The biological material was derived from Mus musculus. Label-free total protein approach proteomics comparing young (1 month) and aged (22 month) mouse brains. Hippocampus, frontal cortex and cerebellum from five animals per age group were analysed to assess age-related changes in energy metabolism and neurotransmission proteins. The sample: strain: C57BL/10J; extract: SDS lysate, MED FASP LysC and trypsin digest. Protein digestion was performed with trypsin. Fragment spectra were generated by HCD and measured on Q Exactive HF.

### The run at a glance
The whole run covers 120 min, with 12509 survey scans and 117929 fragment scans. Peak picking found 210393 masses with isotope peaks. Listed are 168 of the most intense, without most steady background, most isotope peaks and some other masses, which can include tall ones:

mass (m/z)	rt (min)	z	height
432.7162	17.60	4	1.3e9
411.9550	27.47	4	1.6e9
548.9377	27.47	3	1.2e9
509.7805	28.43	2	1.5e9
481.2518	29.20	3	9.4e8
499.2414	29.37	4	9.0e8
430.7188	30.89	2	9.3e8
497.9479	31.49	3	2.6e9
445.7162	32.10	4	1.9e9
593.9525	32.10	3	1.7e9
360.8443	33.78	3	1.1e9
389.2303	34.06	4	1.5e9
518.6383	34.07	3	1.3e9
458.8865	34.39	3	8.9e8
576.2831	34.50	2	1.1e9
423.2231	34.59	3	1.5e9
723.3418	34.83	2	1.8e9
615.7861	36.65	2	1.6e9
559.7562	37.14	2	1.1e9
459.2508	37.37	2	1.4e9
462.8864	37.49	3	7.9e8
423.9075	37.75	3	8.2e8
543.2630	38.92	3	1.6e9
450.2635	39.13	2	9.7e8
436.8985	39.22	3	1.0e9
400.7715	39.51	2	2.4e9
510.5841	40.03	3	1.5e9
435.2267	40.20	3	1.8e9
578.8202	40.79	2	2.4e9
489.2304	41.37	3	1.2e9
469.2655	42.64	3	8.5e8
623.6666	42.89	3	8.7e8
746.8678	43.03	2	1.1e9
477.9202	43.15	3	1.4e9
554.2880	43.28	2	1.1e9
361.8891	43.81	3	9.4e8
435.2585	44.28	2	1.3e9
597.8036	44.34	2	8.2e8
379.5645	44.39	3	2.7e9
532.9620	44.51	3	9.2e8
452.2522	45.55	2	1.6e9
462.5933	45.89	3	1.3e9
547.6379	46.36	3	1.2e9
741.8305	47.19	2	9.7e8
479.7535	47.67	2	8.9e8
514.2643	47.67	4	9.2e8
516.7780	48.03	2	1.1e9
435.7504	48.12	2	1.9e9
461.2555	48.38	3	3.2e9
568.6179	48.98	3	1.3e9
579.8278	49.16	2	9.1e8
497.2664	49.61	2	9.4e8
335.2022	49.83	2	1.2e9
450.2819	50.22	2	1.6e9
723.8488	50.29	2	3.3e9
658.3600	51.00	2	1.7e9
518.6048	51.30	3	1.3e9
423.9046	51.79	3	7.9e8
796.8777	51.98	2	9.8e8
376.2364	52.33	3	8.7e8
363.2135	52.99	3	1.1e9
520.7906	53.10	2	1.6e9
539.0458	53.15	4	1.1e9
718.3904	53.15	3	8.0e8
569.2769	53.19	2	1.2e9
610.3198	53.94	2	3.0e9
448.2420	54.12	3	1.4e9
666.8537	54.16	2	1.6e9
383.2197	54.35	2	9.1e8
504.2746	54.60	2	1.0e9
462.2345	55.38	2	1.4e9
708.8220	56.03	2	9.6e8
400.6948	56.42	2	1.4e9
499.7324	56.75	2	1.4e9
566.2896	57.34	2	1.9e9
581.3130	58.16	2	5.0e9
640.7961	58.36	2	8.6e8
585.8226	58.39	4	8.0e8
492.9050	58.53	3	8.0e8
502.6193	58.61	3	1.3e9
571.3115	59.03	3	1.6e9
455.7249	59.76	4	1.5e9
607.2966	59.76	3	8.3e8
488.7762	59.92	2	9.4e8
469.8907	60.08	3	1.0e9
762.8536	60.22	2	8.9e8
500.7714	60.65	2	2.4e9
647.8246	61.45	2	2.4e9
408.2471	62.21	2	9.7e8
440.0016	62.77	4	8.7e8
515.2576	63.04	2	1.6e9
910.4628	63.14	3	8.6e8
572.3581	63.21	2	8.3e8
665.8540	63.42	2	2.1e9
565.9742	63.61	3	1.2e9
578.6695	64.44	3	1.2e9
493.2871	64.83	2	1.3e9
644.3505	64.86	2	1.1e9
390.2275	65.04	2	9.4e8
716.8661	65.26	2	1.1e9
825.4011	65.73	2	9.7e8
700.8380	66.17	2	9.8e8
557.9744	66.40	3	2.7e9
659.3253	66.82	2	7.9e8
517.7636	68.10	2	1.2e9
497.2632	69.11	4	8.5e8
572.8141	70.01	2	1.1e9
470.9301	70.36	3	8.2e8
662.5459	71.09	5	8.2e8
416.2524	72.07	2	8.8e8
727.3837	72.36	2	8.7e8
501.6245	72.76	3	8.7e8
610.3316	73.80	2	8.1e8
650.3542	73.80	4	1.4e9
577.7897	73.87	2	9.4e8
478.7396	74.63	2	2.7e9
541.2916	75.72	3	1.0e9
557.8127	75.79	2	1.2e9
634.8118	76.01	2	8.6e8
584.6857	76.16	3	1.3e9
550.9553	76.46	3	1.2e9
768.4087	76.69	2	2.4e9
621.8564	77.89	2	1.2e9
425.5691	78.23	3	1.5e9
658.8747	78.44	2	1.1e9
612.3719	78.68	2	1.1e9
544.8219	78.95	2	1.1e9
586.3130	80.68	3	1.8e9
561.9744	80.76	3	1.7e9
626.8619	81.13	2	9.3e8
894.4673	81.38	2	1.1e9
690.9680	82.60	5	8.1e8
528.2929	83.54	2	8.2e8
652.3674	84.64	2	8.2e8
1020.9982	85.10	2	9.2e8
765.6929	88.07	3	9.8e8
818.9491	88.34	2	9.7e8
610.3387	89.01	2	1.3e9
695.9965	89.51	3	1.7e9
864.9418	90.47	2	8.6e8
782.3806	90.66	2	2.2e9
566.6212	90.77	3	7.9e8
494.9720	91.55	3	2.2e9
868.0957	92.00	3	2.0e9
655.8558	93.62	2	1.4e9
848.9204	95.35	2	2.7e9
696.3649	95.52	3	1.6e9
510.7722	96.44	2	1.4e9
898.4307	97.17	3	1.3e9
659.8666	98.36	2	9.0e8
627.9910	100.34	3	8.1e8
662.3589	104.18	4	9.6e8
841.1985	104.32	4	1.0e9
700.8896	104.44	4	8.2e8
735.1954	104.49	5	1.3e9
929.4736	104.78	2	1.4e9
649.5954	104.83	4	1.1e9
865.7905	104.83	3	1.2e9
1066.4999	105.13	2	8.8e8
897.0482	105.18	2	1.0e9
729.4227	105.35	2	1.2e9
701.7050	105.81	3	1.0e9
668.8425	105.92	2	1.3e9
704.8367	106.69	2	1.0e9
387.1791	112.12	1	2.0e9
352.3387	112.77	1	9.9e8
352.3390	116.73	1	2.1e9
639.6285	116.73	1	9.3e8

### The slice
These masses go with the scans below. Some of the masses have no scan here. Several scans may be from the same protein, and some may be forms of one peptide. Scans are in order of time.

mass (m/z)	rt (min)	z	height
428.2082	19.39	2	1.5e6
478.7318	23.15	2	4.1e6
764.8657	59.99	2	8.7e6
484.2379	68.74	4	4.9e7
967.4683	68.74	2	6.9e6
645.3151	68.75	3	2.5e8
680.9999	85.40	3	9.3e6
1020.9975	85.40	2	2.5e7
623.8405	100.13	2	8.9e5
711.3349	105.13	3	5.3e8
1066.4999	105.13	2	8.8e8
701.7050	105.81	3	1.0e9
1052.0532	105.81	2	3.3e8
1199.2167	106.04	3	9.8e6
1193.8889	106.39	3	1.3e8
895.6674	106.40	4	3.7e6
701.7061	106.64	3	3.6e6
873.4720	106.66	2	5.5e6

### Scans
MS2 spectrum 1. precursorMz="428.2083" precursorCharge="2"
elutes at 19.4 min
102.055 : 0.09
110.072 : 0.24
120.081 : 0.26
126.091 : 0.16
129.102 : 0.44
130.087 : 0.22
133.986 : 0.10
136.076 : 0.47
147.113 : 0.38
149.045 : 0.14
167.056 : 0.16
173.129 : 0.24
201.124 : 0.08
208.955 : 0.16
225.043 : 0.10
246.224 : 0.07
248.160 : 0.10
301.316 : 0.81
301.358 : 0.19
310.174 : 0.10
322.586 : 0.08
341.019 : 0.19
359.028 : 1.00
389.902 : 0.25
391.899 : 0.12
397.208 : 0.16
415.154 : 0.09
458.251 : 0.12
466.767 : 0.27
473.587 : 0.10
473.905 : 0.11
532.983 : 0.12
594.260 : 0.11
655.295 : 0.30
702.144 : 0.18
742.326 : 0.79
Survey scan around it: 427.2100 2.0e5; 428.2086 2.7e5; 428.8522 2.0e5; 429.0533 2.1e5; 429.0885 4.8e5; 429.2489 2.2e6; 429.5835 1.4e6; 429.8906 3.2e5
Fragment annotation: y1 +K 147.113; y2 +Y 310.174; y3 +S 397.208; y5 +EE 655.295; y6 +S 742.326; b2 +LS 201.124; y1-H2O 129.102; y1-NH3 130.087; a2 173.129; imm. E 102.055; imm. Y 136.076
Best match: LSEESYK
ID confidence: 98%
From: 14-3-3 protein zeta/delta (Ywhaz, P63101) (or a close relative)

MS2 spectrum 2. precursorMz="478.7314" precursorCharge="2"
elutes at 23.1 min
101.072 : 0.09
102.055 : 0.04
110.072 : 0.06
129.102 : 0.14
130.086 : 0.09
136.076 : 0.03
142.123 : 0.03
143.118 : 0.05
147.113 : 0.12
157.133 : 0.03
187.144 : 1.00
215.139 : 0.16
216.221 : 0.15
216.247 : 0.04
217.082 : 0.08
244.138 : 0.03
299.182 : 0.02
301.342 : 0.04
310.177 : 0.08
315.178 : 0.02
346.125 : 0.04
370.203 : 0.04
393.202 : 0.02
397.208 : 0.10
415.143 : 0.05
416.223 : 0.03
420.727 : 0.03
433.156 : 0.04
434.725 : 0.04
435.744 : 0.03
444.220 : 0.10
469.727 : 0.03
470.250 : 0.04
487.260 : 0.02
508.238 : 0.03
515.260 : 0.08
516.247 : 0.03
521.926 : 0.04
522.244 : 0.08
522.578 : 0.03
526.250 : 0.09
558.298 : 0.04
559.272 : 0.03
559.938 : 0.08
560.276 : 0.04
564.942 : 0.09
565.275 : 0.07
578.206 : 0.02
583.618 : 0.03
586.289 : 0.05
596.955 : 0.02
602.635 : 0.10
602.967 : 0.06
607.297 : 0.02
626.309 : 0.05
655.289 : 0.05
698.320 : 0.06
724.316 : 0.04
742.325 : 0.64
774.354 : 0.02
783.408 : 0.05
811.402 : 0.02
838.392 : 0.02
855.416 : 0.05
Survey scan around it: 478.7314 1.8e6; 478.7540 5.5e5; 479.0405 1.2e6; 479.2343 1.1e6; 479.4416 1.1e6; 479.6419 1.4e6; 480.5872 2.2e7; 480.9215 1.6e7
Against scan 1, this peptide measures about 101.05 Da heavier. Recurring here: scan 1's y1, y2, y3, y5 and y6.
Fragment annotation: y1 +K 147.113; y2 +Y 310.177; y3 +S 397.208; y4 +E 526.250; y5 +E 655.289; y6 +S 742.325; y7 +L 855.416; b2 +TL 215.139; y1-H2O 129.102; y1-NH3 130.086; y4-H2O 508.238; y6-H2O 724.316; a2 187.144; parent-H2O^2 469.727; int SE 217.082; int SEE 346.125; int SEES 433.156; imm. E 102.055; imm. Y 136.076
Best match: TLSEESYK
ID confidence: 99%
From: 14-3-3 protein zeta/delta (Ywhaz, P63101) (or a close relative)

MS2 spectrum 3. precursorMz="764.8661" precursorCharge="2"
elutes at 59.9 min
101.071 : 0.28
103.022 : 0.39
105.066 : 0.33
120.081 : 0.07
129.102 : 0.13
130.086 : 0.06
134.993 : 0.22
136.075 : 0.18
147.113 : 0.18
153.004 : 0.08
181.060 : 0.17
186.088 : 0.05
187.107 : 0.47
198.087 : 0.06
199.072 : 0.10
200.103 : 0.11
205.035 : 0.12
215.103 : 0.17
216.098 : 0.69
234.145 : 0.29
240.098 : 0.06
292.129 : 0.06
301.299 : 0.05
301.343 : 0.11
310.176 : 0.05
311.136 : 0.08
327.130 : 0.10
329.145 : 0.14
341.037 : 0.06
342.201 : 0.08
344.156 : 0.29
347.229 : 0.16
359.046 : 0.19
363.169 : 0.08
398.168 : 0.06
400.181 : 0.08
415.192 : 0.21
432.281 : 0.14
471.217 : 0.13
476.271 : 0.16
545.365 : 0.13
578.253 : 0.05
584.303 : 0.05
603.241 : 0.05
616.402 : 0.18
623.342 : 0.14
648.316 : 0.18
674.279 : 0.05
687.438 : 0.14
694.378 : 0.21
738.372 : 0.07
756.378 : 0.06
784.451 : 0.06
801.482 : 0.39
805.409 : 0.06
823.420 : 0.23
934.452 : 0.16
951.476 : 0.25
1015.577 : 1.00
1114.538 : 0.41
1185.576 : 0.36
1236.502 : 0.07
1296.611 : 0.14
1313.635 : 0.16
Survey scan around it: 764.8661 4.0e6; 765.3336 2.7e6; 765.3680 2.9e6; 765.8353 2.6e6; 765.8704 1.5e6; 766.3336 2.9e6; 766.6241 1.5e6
Fragment annotation: y1 +K 147.113; y2 +S 234.145; y3 +I 347.229; y4 +E 476.271; y5 +F 623.342; y6 +A 694.378; y7 +E 823.420; y8 +Q 951.476; y9 +Y 1114.538; y10 +A 1185.576; y11 +Q 1313.635; b2 +SQ 216.098; b3 +Q 344.156; b4 +A 415.192; b5 +Y 578.253; y1-H2O 129.102; y1-NH3 130.086; y7-H2O 805.409; y8-NH3 934.452; y11-NH3 1296.611; y11-H2O^2 648.316; b2-H2O 198.087; b2-NH3 199.072; b3-NH3 327.130; b4-NH3 398.168; int QA 200.103; int YQ 292.129; int QEA-H2O 311.136; int QEA 329.145; imm. Q 101.071; imm. F 120.081; imm. Y 136.075
Best match: SQQAYQEAFEISK
ID confidence: 99%
From: 14-3-3 protein zeta/delta (Ywhaz, P63101) (or a close relative)

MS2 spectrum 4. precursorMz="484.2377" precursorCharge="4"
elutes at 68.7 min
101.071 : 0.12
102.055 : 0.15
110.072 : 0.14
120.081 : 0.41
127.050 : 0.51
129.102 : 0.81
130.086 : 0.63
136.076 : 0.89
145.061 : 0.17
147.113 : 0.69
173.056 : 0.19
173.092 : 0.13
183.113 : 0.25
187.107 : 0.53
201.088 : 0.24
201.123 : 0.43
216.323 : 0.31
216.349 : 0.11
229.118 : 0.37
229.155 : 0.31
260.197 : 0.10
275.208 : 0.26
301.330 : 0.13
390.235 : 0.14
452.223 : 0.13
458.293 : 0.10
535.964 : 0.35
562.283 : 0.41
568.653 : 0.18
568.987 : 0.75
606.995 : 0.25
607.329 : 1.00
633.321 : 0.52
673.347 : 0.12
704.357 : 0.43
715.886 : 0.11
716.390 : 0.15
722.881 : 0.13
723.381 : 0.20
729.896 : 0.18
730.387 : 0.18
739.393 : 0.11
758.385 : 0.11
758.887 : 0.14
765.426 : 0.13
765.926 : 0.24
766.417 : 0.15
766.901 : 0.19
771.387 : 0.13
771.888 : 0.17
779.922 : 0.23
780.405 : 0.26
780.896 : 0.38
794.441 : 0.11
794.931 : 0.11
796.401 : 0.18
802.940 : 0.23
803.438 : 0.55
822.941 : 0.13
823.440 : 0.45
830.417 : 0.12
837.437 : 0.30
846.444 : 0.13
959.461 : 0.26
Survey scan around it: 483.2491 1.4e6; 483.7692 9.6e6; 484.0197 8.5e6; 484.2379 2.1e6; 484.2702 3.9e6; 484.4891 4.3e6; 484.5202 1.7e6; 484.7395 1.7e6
Fragment annotation: y1 +K 147.113; y2 +K 275.208; y3 +D 390.235; y5 +GD 562.283; y6 +A 633.321; y7 +A 704.357; b2 +GD 173.056; y1-H2O 129.102; y1-NH3 130.086; y3-NH3^2 187.107; a2 145.061; imm. E 102.055; imm. Y 136.076
Best match: GDYYRYLAEVAAGDDKK
ID confidence: 99%
From: 14-3-3 protein zeta/delta (Ywhaz, P63101)

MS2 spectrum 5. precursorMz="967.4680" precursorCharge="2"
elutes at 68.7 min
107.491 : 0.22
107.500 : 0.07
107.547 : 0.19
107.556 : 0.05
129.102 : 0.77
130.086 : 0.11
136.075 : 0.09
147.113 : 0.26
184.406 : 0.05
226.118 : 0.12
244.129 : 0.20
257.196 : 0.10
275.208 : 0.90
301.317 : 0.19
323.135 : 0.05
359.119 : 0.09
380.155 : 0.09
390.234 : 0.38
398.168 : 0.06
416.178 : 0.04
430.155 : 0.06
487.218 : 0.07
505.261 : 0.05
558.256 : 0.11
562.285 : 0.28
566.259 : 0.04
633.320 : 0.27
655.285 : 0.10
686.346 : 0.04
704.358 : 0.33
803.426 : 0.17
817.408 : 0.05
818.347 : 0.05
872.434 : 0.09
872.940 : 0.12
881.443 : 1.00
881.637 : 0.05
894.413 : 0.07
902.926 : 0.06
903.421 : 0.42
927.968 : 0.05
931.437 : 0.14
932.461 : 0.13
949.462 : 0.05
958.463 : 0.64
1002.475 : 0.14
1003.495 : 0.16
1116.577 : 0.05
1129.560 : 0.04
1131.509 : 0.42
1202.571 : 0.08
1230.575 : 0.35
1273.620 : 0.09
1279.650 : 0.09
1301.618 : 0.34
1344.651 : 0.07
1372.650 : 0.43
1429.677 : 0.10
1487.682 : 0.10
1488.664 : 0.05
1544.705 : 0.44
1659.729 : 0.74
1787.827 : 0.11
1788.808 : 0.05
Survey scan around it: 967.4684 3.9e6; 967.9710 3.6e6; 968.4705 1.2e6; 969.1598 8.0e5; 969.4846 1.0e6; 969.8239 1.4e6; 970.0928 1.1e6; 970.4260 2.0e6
Same neutral mass as scan 4, at another charge and at about the same time. Recurring here: that scan's y1, y2, y3, y5, y6 and y7.
Fragment annotation: y1 +K 147.113; y2 +K 275.208; y3 +D 390.234; y4 +D 505.261; y5 +G 562.285; y6 +A 633.320; y7 +A 704.358; y8 +V 803.426; y9 +E 932.461; y10 +A 1003.495; y11 +L 1116.577; y12 +Y 1279.650; y15^2 +YYR 881.443; b5 655.285; b6 +Y 818.347; b7 +L 931.437; b8 +A 1002.475; b9 +E 1131.509; b9^2 566.259; b10 +V 1230.575; b11 +A 1301.618; b12 +A 1372.650; b13 +G 1429.677; b14 +D 1544.705; b15 +D 1659.729; b16 +K 1787.827; b16^2 894.413; y1-H2O 129.102; y1-NH3 130.086; y2-H2O 257.196; y7-H2O 686.346; y15-H2O^2 872.434; y15-NH3^2 872.940; a11 1273.620; a12 1344.651; parent-H2O^2 958.463; int DK 244.129; int AGDD 359.119; int GDDK 416.178; imm. Y 136.075
Best match: GDYYRYLAEVAAGDDKK
ID confidence: 99%
From: 14-3-3 protein zeta/delta (Ywhaz, P63101)

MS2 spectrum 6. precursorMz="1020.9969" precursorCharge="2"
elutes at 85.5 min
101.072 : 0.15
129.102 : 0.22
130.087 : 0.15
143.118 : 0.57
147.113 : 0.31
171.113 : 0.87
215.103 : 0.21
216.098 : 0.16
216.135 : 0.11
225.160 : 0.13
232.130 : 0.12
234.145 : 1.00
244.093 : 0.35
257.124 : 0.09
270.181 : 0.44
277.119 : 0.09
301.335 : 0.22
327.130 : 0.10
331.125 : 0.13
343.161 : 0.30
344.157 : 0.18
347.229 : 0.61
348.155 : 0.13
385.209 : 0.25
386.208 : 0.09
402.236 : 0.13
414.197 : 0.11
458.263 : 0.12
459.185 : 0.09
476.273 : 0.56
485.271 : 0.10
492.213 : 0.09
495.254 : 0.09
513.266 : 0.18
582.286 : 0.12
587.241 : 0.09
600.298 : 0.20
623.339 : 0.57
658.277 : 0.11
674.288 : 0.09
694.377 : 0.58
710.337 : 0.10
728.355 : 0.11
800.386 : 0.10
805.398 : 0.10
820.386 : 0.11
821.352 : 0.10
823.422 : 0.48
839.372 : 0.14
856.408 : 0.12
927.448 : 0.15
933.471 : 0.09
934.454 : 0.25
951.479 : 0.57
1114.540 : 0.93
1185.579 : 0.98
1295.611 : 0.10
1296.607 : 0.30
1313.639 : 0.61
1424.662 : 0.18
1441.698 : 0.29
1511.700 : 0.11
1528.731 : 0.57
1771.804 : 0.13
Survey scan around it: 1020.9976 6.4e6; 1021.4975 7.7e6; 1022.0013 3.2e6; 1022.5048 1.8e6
Relative to scan 3, the neutral mass is about 512.26 Da heavier. The peaks in common include scan 3's y4, y5, y6, y7, y8, y9, y10 and y11. Shifted by that mass: scan 3's b2 to 728.355 (b7 here), b3 to 856.408 (b8 here), b4 to 927.448 (b9 here).
Fragment annotation: y1 +K 147.113; y2 +S 234.145; y3 +I 347.229; y4 +E 476.273; y5 +F 623.339; y6 +A 694.377; y7 +E 823.422; y8 +Q 951.479; y9 +Y 1114.540; y10 +A 1185.579; y11 +Q 1313.639; y12 +Q 1441.698; y13 +S 1528.731; y15 +DQ 1771.804; b2 +GI 171.113; b3 +V 270.181; b4 +D 385.209; b5 +Q 513.266; b6 +S 600.298; b7 +Q 728.355; b8 +Q 856.408; b9 +A 927.448; y1-H2O 129.102; y1-NH3 130.087; y2-H2O 216.135; y4-H2O 458.263; y8-H2O 933.471; y8-NH3 934.454; y11-NH3 1296.607; y12-NH3 1424.662; y13-NH3 1511.700; y14-NH3^2 820.386; b5-H2O 495.254; b6-H2O 582.286; a2 143.118; a5 485.271; int VD 215.103; int QS 216.098; int DQ 244.093; int QQ 257.124; int FE 277.119; int DQS 331.125; int VDQ 343.161; int QSQ 344.157; int EAF 348.155; int DQSQ 459.185; imm. Q 101.072
Best match: GIVDQSQQAYQEAFEISK
ID confidence: 99%
From: 14-3-3 protein zeta/delta (Ywhaz, P63101)

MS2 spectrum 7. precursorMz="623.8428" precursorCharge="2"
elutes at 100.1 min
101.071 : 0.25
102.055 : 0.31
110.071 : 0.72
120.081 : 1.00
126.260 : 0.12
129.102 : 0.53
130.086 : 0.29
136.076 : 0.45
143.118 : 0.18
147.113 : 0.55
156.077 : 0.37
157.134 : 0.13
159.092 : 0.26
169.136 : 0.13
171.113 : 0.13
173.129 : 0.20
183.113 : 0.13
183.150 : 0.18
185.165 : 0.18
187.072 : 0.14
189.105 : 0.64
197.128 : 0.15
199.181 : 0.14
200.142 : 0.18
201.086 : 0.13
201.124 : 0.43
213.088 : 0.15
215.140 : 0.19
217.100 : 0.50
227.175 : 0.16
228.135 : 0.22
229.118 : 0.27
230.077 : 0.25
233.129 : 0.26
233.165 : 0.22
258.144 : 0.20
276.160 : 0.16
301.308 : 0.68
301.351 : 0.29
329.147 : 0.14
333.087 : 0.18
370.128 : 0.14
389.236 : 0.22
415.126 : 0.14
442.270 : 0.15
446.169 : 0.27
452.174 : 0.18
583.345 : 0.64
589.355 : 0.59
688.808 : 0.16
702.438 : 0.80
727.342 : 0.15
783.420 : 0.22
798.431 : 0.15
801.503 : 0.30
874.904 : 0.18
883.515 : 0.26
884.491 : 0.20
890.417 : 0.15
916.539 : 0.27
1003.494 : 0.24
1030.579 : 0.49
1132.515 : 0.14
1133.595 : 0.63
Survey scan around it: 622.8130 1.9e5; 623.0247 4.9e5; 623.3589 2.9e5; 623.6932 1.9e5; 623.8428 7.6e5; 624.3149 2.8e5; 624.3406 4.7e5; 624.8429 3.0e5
Fragment annotation: y1 +K 147.113; y2 +E 276.160; y3 +L 389.236; y5 +SL 589.355; y6 +L 702.438; y7 +V 801.503; y8 +D 916.539; y9 +N 1030.579; y10 +C 1133.595; b2 +IC 217.100; b4 +ND 446.169; y1-H2O 129.102; y1-NH3 130.086; y2-H2O 258.144; b7-H2O 727.342; a2 189.105; int NDV 329.147; int CND 333.087; imm. E 102.055
Best match: ICNDVLSLLEK
ID confidence: 90%
From: 14-3-3 protein zeta/delta (Ywhaz, P63101)

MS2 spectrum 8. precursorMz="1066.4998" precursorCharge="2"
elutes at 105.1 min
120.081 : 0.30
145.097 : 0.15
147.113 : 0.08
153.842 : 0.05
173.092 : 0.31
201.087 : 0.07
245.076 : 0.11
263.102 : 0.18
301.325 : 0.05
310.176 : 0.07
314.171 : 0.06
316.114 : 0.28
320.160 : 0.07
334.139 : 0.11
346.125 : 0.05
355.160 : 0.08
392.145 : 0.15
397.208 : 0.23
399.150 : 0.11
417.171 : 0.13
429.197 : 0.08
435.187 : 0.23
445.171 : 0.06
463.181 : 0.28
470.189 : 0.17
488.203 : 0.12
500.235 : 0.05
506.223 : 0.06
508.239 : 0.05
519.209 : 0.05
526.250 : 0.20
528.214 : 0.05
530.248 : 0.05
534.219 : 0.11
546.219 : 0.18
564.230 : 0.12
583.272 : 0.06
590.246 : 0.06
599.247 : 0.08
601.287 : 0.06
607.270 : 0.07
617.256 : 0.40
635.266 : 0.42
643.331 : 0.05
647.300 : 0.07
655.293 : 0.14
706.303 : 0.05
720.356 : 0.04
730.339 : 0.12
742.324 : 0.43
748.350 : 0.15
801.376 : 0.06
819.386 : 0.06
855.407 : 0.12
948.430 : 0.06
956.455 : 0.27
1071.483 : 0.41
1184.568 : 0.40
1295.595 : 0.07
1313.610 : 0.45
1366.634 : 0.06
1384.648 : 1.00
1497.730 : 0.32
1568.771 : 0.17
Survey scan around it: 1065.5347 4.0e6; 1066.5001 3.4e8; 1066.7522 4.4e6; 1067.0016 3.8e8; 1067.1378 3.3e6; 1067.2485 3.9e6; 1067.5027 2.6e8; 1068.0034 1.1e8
Relative to scan 2, the neutral mass is about 1175.54 Da heavier. The peaks in common include scan 2's y1, y2, y3, y4, y5, y6 and y7.
Fragment annotation: y1 +K 147.113; y2 +Y 310.176; y3 +S 397.208; y4 +E 526.250; y5 +E 655.293; y6 +S 742.324; y7 +L 855.407; y8 +T 956.455; y9 +D 1071.483; y10 +L 1184.568; y11 +E 1313.610; y12 +A 1384.648; y13 +I 1497.730; y14 +A 1568.771; b2 +TA 173.092; b3 +F 320.160; b4 +D 435.187; b5 +E 564.230; b6 +A 635.266; b7 +I 748.350; b8 +A 819.386; b9 +E 948.430; y4-H2O 508.239; y11-H2O 1295.595; y12-H2O 1366.634; b5-H2O 546.219; b6-H2O 617.256; b7-H2O 730.339; b8-H2O 801.376; a2 145.097; a6 607.270; a7 720.356; int EA 201.087; int DE 245.076; int FD 263.102; int EAI 314.171; int DEA 316.114; int AFD 334.139; int SEE 346.125; int FDE 392.145; int DEAI 429.197; int AFDE 463.181; imm. F 120.081
Best match: TAFDEAIAELDTLSEESYK
ID confidence: 99%
From: 14-3-3 protein zeta/delta (Ywhaz, P63101)

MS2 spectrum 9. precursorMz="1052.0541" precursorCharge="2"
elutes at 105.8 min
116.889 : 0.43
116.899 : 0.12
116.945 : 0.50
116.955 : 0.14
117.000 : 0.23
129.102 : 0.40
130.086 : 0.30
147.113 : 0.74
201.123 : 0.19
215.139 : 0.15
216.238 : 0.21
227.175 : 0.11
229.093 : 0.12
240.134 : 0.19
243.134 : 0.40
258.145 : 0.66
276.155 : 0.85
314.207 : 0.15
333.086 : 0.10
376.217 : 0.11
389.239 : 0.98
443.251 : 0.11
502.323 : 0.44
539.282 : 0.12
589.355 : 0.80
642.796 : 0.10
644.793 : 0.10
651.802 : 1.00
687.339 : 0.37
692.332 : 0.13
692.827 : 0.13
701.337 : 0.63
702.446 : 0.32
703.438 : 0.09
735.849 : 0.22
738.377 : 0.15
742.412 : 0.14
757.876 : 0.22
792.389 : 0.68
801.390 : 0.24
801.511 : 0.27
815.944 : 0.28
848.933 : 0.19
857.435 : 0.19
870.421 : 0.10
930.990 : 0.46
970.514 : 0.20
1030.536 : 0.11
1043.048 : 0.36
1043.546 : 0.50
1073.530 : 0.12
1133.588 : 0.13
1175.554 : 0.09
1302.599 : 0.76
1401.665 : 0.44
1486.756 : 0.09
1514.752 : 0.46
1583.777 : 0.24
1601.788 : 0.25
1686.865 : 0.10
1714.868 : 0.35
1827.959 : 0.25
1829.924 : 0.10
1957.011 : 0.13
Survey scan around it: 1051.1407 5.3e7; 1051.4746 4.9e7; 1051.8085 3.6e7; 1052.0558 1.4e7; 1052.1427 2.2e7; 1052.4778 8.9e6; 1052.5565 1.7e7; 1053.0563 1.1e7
Compared with scan 7, the neutral mass is about 856.42 Da heavier. Recurring here: scan 7's y1, y2, y3, y5, y7 and y10. Shifted by that mass: scan 7's b2 to 1073.530 (b9 here), b4 to 1302.599 (b11 here).
Fragment annotation: y1 +K 147.113; y2 +E 276.155; y3 +L 389.239; y4 +L 502.323; y5 +S 589.355; y7 +VL 801.511; y10 +CND 1133.588; y14^2 815.944; y16^2 +TE 930.990; b2 +IE 243.134; b6 742.412; b7 +D 857.435; b8 +I 970.514; b9 +C 1073.530; b11 +ND 1302.599; b11^2 651.802; b12 +V 1401.665; b12^2 701.337; b13 +L 1514.752; b13^2 757.876; b14 +S 1601.788; b14^2 801.390; b15 +L 1714.868; b16 +L 1827.959; y1-H2O 129.102; y1-NH3 130.086; y2-H2O 258.145; b11-H2O^2 642.796; b12-H2O^2 692.332; b12-NH3^2 692.827; b14-H2O 1583.777; b14-H2O^2 792.389; b15-H2O^2 848.933; a2 215.139; a13 1486.756; a15 1686.865; parent-H2O^2 1043.048; parent-NH3^2 1043.546; int LS 201.123; int LL 227.175; int LSL 314.207; int CND 333.086; int SLLE 443.251
Best match: IETELRDICNDVLSLLEK
ID confidence: 99%
From: 14-3-3 protein zeta/delta (Ywhaz, P63101)

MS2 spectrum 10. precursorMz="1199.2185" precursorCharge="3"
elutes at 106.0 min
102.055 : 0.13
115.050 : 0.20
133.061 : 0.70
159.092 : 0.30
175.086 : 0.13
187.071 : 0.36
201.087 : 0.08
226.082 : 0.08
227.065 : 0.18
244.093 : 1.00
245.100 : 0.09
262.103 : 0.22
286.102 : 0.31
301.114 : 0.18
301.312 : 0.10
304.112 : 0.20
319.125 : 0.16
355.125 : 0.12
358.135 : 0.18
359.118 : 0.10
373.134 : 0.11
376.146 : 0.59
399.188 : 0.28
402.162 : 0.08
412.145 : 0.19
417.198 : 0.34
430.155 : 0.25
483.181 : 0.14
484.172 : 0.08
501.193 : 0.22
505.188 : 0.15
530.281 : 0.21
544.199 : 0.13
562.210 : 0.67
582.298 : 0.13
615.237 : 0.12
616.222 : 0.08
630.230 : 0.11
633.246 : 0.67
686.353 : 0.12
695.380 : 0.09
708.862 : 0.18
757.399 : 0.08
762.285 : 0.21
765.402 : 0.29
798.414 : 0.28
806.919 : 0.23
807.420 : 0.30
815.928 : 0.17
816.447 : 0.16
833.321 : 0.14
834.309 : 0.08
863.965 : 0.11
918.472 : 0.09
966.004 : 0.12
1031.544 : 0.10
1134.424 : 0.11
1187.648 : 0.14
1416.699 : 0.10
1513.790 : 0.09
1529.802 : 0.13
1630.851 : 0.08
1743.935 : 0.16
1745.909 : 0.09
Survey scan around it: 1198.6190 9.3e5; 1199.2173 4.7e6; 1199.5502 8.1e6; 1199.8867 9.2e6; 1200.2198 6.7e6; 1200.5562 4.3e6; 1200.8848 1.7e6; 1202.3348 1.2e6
Fragment annotation: y1 +N 133.061; y2 +E 262.103; y3 +G 319.125; y4 +G 376.146; y5 +E 505.188; y6 +G 562.210; y7 +A 633.246; y8 +E 762.285; y9 +A 833.321; y12 +GDE 1134.424; b3 +DST 304.112; b4 +L 417.198; b5 +I 530.281; b8 +M(ox)QL 918.472; b9 +L 1031.544; b10 +R 1187.648; b12 +DN 1416.699; b12^2 708.862; b13 +L 1529.802; b13^2 765.402; b14 +T 1630.851; b14^2 815.928; b15 +L 1743.935; y1-H2O 115.050; y2-H2O 244.093; y3-H2O 301.114; y4-H2O 358.135; y4-NH3 359.118; y6-H2O 544.199; y7-H2O 615.237; y7-NH3 616.222; b3-H2O 286.102; b4-H2O 399.188; b14-H2O^2 806.919; b14-NH3^2 807.420; b15-NH3^2 863.965; int GE 187.071; int EA 201.087; int GDEA 373.134; int DTQG 402.162; int QGDE 430.155; imm. E 102.055; imm. W 159.092
Best match: DSTLIM(ox)QLLRDNLTLWTSDTQGDEAEAGEGGEN
ID confidence: 99%
From: 14-3-3 protein zeta/delta (Ywhaz, P63101)

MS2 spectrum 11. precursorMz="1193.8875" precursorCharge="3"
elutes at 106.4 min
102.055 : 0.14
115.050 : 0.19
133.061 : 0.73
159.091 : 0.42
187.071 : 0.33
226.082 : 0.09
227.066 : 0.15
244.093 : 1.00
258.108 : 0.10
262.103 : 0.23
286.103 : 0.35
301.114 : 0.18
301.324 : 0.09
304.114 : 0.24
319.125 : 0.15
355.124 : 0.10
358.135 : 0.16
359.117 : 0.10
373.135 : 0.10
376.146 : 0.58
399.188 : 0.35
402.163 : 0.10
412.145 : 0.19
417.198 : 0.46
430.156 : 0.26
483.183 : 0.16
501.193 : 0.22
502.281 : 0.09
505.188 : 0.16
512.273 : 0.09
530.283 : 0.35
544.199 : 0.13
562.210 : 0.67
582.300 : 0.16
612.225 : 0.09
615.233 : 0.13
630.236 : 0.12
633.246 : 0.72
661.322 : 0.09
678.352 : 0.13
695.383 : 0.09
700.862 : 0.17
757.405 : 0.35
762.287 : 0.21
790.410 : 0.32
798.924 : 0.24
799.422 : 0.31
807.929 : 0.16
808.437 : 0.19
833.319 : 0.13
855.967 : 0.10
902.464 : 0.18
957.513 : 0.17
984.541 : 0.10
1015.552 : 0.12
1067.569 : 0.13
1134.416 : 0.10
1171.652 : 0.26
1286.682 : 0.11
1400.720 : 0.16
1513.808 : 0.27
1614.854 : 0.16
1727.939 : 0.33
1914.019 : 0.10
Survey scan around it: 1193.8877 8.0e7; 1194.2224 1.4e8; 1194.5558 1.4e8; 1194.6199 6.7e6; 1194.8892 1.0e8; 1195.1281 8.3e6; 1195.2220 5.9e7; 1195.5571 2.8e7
Against scan 10, this peptide measures about 15.99 Da lighter. The peaks in common include scan 10's y3, y4, y5, y6, y7, y8, y9 and y12. Shifted by that mass, divided by the ion's charge: scan 10's b8 to 902.464, b9 to 1015.552, b10 to 1171.652, b12 to 1400.720, b12^2 to 700.862.
Fragment annotation: y1 +N 133.061; y2 +E 262.103; y3 +G 319.125; y4 +G 376.146; y5 +E 505.188; y6 +G 562.210; y7 +A 633.246; y8 +E 762.287; y9 +A 833.319; y12 +GDE 1134.416; b3 +DST 304.114; b4 +L 417.198; b5 +I 530.283; b6 +M 661.322; b8 +QL 902.464; b9 +L 1015.552; b10 +R 1171.652; b11 +D 1286.682; b12 +N 1400.720; b12^2 700.862; b13 +L 1513.808; b13^2 757.405; b14 +T 1614.854; b14^2 807.929; b15 +L 1727.939; b16 +W 1914.019; b16^2 957.513; y1-H2O 115.050; y2-H2O 244.093; y3-H2O 301.114; y4-H2O 358.135; y4-NH3 359.117; y6-H2O 544.199; y7-H2O 615.233; b3-H2O 286.103; b4-H2O 399.188; b5-H2O 512.273; b14-H2O^2 798.924; b14-NH3^2 799.422; int GE 187.071; int EAG 258.108; int GDEA 373.135; int DTQG 402.163; int QGDE 430.156; imm. E 102.055; imm. W 159.091; b14^2+i 808.437
Best match: DSTLIMQLLRDNLTLWTSDTQGDEAEAGEGGEN
ID confidence: 99%
From: 14-3-3 protein zeta/delta (Ywhaz, P63101)

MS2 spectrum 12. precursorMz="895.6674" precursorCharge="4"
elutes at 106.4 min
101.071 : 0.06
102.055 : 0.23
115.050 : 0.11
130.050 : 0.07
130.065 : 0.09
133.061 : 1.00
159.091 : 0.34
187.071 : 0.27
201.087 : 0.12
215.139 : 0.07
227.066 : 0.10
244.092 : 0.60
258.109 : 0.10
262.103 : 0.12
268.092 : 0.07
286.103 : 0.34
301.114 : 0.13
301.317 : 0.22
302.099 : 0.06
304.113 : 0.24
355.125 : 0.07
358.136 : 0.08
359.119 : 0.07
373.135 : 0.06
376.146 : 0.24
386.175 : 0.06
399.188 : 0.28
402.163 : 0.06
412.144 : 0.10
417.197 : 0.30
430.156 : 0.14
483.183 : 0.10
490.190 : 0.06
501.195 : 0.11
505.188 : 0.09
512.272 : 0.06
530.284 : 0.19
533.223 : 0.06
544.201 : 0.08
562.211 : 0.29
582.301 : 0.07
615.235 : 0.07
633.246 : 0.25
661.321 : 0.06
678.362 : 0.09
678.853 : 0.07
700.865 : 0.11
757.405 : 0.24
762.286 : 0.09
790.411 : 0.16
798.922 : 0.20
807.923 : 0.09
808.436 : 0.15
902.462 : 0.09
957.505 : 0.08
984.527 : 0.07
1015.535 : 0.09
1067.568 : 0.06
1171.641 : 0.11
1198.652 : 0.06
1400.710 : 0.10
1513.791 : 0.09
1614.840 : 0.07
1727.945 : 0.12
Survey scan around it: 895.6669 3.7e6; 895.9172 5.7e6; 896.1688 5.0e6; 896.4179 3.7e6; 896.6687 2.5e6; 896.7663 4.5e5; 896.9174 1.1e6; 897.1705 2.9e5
The same neutral mass as scan 11, at another charge and at about the same time. The peaks in common include scan 11's b16^2, y1, y2, y4, y5, y6, y7 and y8.
Fragment annotation: y1 +N 133.061; y2 +E 262.103; y4 +GG 376.146; y5 +E 505.188; y6 +G 562.211; y7 +A 633.246; y8 +E 762.286; b3 +DST 304.113; b4 +L 417.197; b5 +I 530.284; b6 +M 661.321; b8 +QL 902.462; b9 +L 1015.535; b10 +R 1171.641; b12 +DN 1400.710; b12^2 700.865; b13 +L 1513.791; b13^2 757.405; b14 +T 1614.840; b14^2 807.923; b15 +L 1727.945; b16^2 +W 957.505; y1-H2O 115.050; y2-H2O 244.092; y3-H2O 301.114; y3-NH3 302.099; y4-H2O 358.136; y4-NH3 359.119; y6-H2O 544.201; y7-H2O 615.235; b3-H2O 286.103; b4-H2O 399.188; b5-H2O 512.272; b14-H2O^2 798.922; int GE 187.071; int EA 201.087; int TL 215.139; int EAG 258.109; int GDEA 373.135; int RDN 386.175; int DTQG 402.163; int QGDE 430.156; int WTSD 490.190; imm. Q 101.071; imm. E 102.055; imm. W 159.091
Best match: DSTLIMQLLRDNLTLWTSDTQGDEAEAGEGGEN
ID confidence: 99%
From: 14-3-3 protein zeta/delta (Ywhaz, P63101)

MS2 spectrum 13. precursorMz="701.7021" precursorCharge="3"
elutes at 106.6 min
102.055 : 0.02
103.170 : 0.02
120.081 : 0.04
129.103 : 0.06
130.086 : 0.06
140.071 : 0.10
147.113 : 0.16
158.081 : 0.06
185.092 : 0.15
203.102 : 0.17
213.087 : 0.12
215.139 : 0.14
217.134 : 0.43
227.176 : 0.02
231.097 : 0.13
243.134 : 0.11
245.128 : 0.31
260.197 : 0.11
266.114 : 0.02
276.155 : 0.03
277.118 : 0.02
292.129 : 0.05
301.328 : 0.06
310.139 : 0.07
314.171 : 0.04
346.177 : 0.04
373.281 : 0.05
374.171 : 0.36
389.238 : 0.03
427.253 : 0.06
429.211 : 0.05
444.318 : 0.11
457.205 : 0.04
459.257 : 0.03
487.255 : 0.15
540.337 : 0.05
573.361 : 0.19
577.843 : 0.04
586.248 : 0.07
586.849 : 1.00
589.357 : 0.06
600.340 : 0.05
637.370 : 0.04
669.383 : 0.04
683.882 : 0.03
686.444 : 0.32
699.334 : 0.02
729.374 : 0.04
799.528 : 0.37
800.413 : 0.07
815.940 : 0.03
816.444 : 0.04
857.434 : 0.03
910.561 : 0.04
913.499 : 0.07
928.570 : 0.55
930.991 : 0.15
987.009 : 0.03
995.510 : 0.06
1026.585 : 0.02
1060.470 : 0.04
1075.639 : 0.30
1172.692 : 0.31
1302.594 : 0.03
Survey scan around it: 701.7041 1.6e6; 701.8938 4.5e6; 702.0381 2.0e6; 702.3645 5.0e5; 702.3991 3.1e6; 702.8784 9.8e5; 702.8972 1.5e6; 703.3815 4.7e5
Same neutral mass as scan 9, at another charge. The peaks in common include scan 9's b7, b11, y1, y2, y3, y5, y14^2 and y16^2.
Fragment annotation: y1 +K 147.113; y2 +E 276.155; y3 +L 389.238; y5 +SL 589.357; y14^2 815.940; y16^2 +TE 930.991; y17^2 +E 995.510; b2 +IE 243.134; b7 857.434; b11 1302.594; y1-H2O 129.103; y1-NH3 130.086; a2 215.139; imm. E 102.055; y14^2+i 816.444
Best match: IETELRDICNDVLSLLEK
ID confidence: 90%
From: 14-3-3 protein zeta/delta (Ywhaz, P63101)
Probable co-eluting peptide: ETPFELIEALLK (2+, m/z 701.89): b2 231.097; y2 260.197; y3 373.281; y4 444.318; y5 573.361; y6 686.444; y7 799.528; y8 928.570; y9 1075.639; y10 1172.692

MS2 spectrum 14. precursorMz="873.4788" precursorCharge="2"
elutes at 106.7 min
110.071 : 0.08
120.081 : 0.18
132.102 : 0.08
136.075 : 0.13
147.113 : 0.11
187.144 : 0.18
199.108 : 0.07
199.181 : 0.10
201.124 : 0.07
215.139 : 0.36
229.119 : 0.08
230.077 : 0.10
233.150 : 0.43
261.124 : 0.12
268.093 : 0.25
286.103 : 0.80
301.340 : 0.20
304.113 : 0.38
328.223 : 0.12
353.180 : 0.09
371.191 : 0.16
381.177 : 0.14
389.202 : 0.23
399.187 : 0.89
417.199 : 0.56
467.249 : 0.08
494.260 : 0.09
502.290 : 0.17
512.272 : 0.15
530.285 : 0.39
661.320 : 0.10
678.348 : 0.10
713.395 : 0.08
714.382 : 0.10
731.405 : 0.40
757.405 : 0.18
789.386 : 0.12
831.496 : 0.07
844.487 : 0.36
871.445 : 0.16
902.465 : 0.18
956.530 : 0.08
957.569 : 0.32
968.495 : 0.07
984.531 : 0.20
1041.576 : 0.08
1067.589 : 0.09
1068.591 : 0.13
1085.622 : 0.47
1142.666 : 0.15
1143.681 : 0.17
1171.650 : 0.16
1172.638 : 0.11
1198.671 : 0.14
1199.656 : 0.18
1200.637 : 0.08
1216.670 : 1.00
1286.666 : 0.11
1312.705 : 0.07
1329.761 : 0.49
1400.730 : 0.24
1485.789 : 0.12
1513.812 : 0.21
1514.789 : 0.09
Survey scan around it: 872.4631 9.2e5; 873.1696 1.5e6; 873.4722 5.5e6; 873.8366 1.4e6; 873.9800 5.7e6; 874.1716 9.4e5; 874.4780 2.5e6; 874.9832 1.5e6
Against scan 12, this peptide measures about 1833.70 Da lighter. Shared peaks include scan 12's b4, b5, b6, b8, b10, b12, b13 and b13^2.
Fragment annotation: y1 +L 132.102; y2 +T 233.150; y6 731.405; y7 +L 844.487; y8 +L 957.569; y9 +Q 1085.622; y10 +M 1216.670; y11 +I 1329.761; b3 +DST 304.113; b4 +L 417.199; b5 +I 530.285; b6 +M 661.320; b7 +Q 789.386; b8 +L 902.465; b10 +LR 1171.650; b11 +D 1286.666; b12 +N 1400.730; b13 +L 1513.812; b13^2 757.405; y2-H2O 215.139; y3-H2O 328.223; y6-H2O 713.395; y6-NH3 714.382; y9-NH3 1068.591; y10-H2O 1198.671; y10-NH3 1199.656; b3-H2O 286.103; b4-H2O 399.187; b5-H2O 512.272; a4 389.202; a5 502.290; int DN 230.077
Best match: DSTLIMQLLRDNLTL
ID confidence: 99%
From: 14-3-3 protein zeta/delta (Ywhaz, P63101) (or a close relative)

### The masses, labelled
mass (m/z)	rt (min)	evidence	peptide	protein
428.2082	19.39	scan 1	LSEESYK	Ywhaz (or a close relative)
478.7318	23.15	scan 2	TLSEESYK	Ywhaz (or a close relative)
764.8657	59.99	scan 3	SQQAYQEAFEISK	Ywhaz (or a close relative)
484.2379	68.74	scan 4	GDYYRYLAEVAAGDDKK	Ywhaz
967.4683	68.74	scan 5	GDYYRYLAEVAAGDDKK	Ywhaz
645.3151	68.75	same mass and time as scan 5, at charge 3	GDYYRYLAEVAAGDDKK	Ywhaz
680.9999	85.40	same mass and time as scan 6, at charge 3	GIVDQSQQAYQEAFEISK	Ywhaz
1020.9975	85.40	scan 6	GIVDQSQQAYQEAFEISK	Ywhaz
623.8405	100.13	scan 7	ICNDVLSLLEK	Ywhaz
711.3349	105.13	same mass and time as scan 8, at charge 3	TAFDEAIAELDTLSEESYK	Ywhaz
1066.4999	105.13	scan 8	TAFDEAIAELDTLSEESYK	Ywhaz
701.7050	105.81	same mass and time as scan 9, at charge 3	IETELRDICNDVLSLLEK	Ywhaz
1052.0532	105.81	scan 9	IETELRDICNDVLSLLEK	Ywhaz
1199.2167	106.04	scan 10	DSTLIM(ox)QLLRDNLTLWTSDTQGDEAEAGEGGEN	Ywhaz
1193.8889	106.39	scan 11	DSTLIMQLLRDNLTLWTSDTQGDEAEAGEGGEN	Ywhaz
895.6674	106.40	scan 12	DSTLIMQLLRDNLTLWTSDTQGDEAEAGEGGEN	Ywhaz
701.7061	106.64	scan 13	IETELRDICNDVLSLLEK	Ywhaz
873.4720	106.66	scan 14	DSTLIMQLLRDNLTL	Ywhaz (or a close relative)

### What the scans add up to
- Scans 1, 2, 3, 4, 5, 6, 7, 8, 9, 10, 11, 12, 13 and 14: 10 peptides of 14-3-3 protein zeta/delta (Ywhaz, P63101). These scans cover residues 86-103, 123-157 and 194-245 of its 245 residues. 4 of the peptides could also come from a close relative.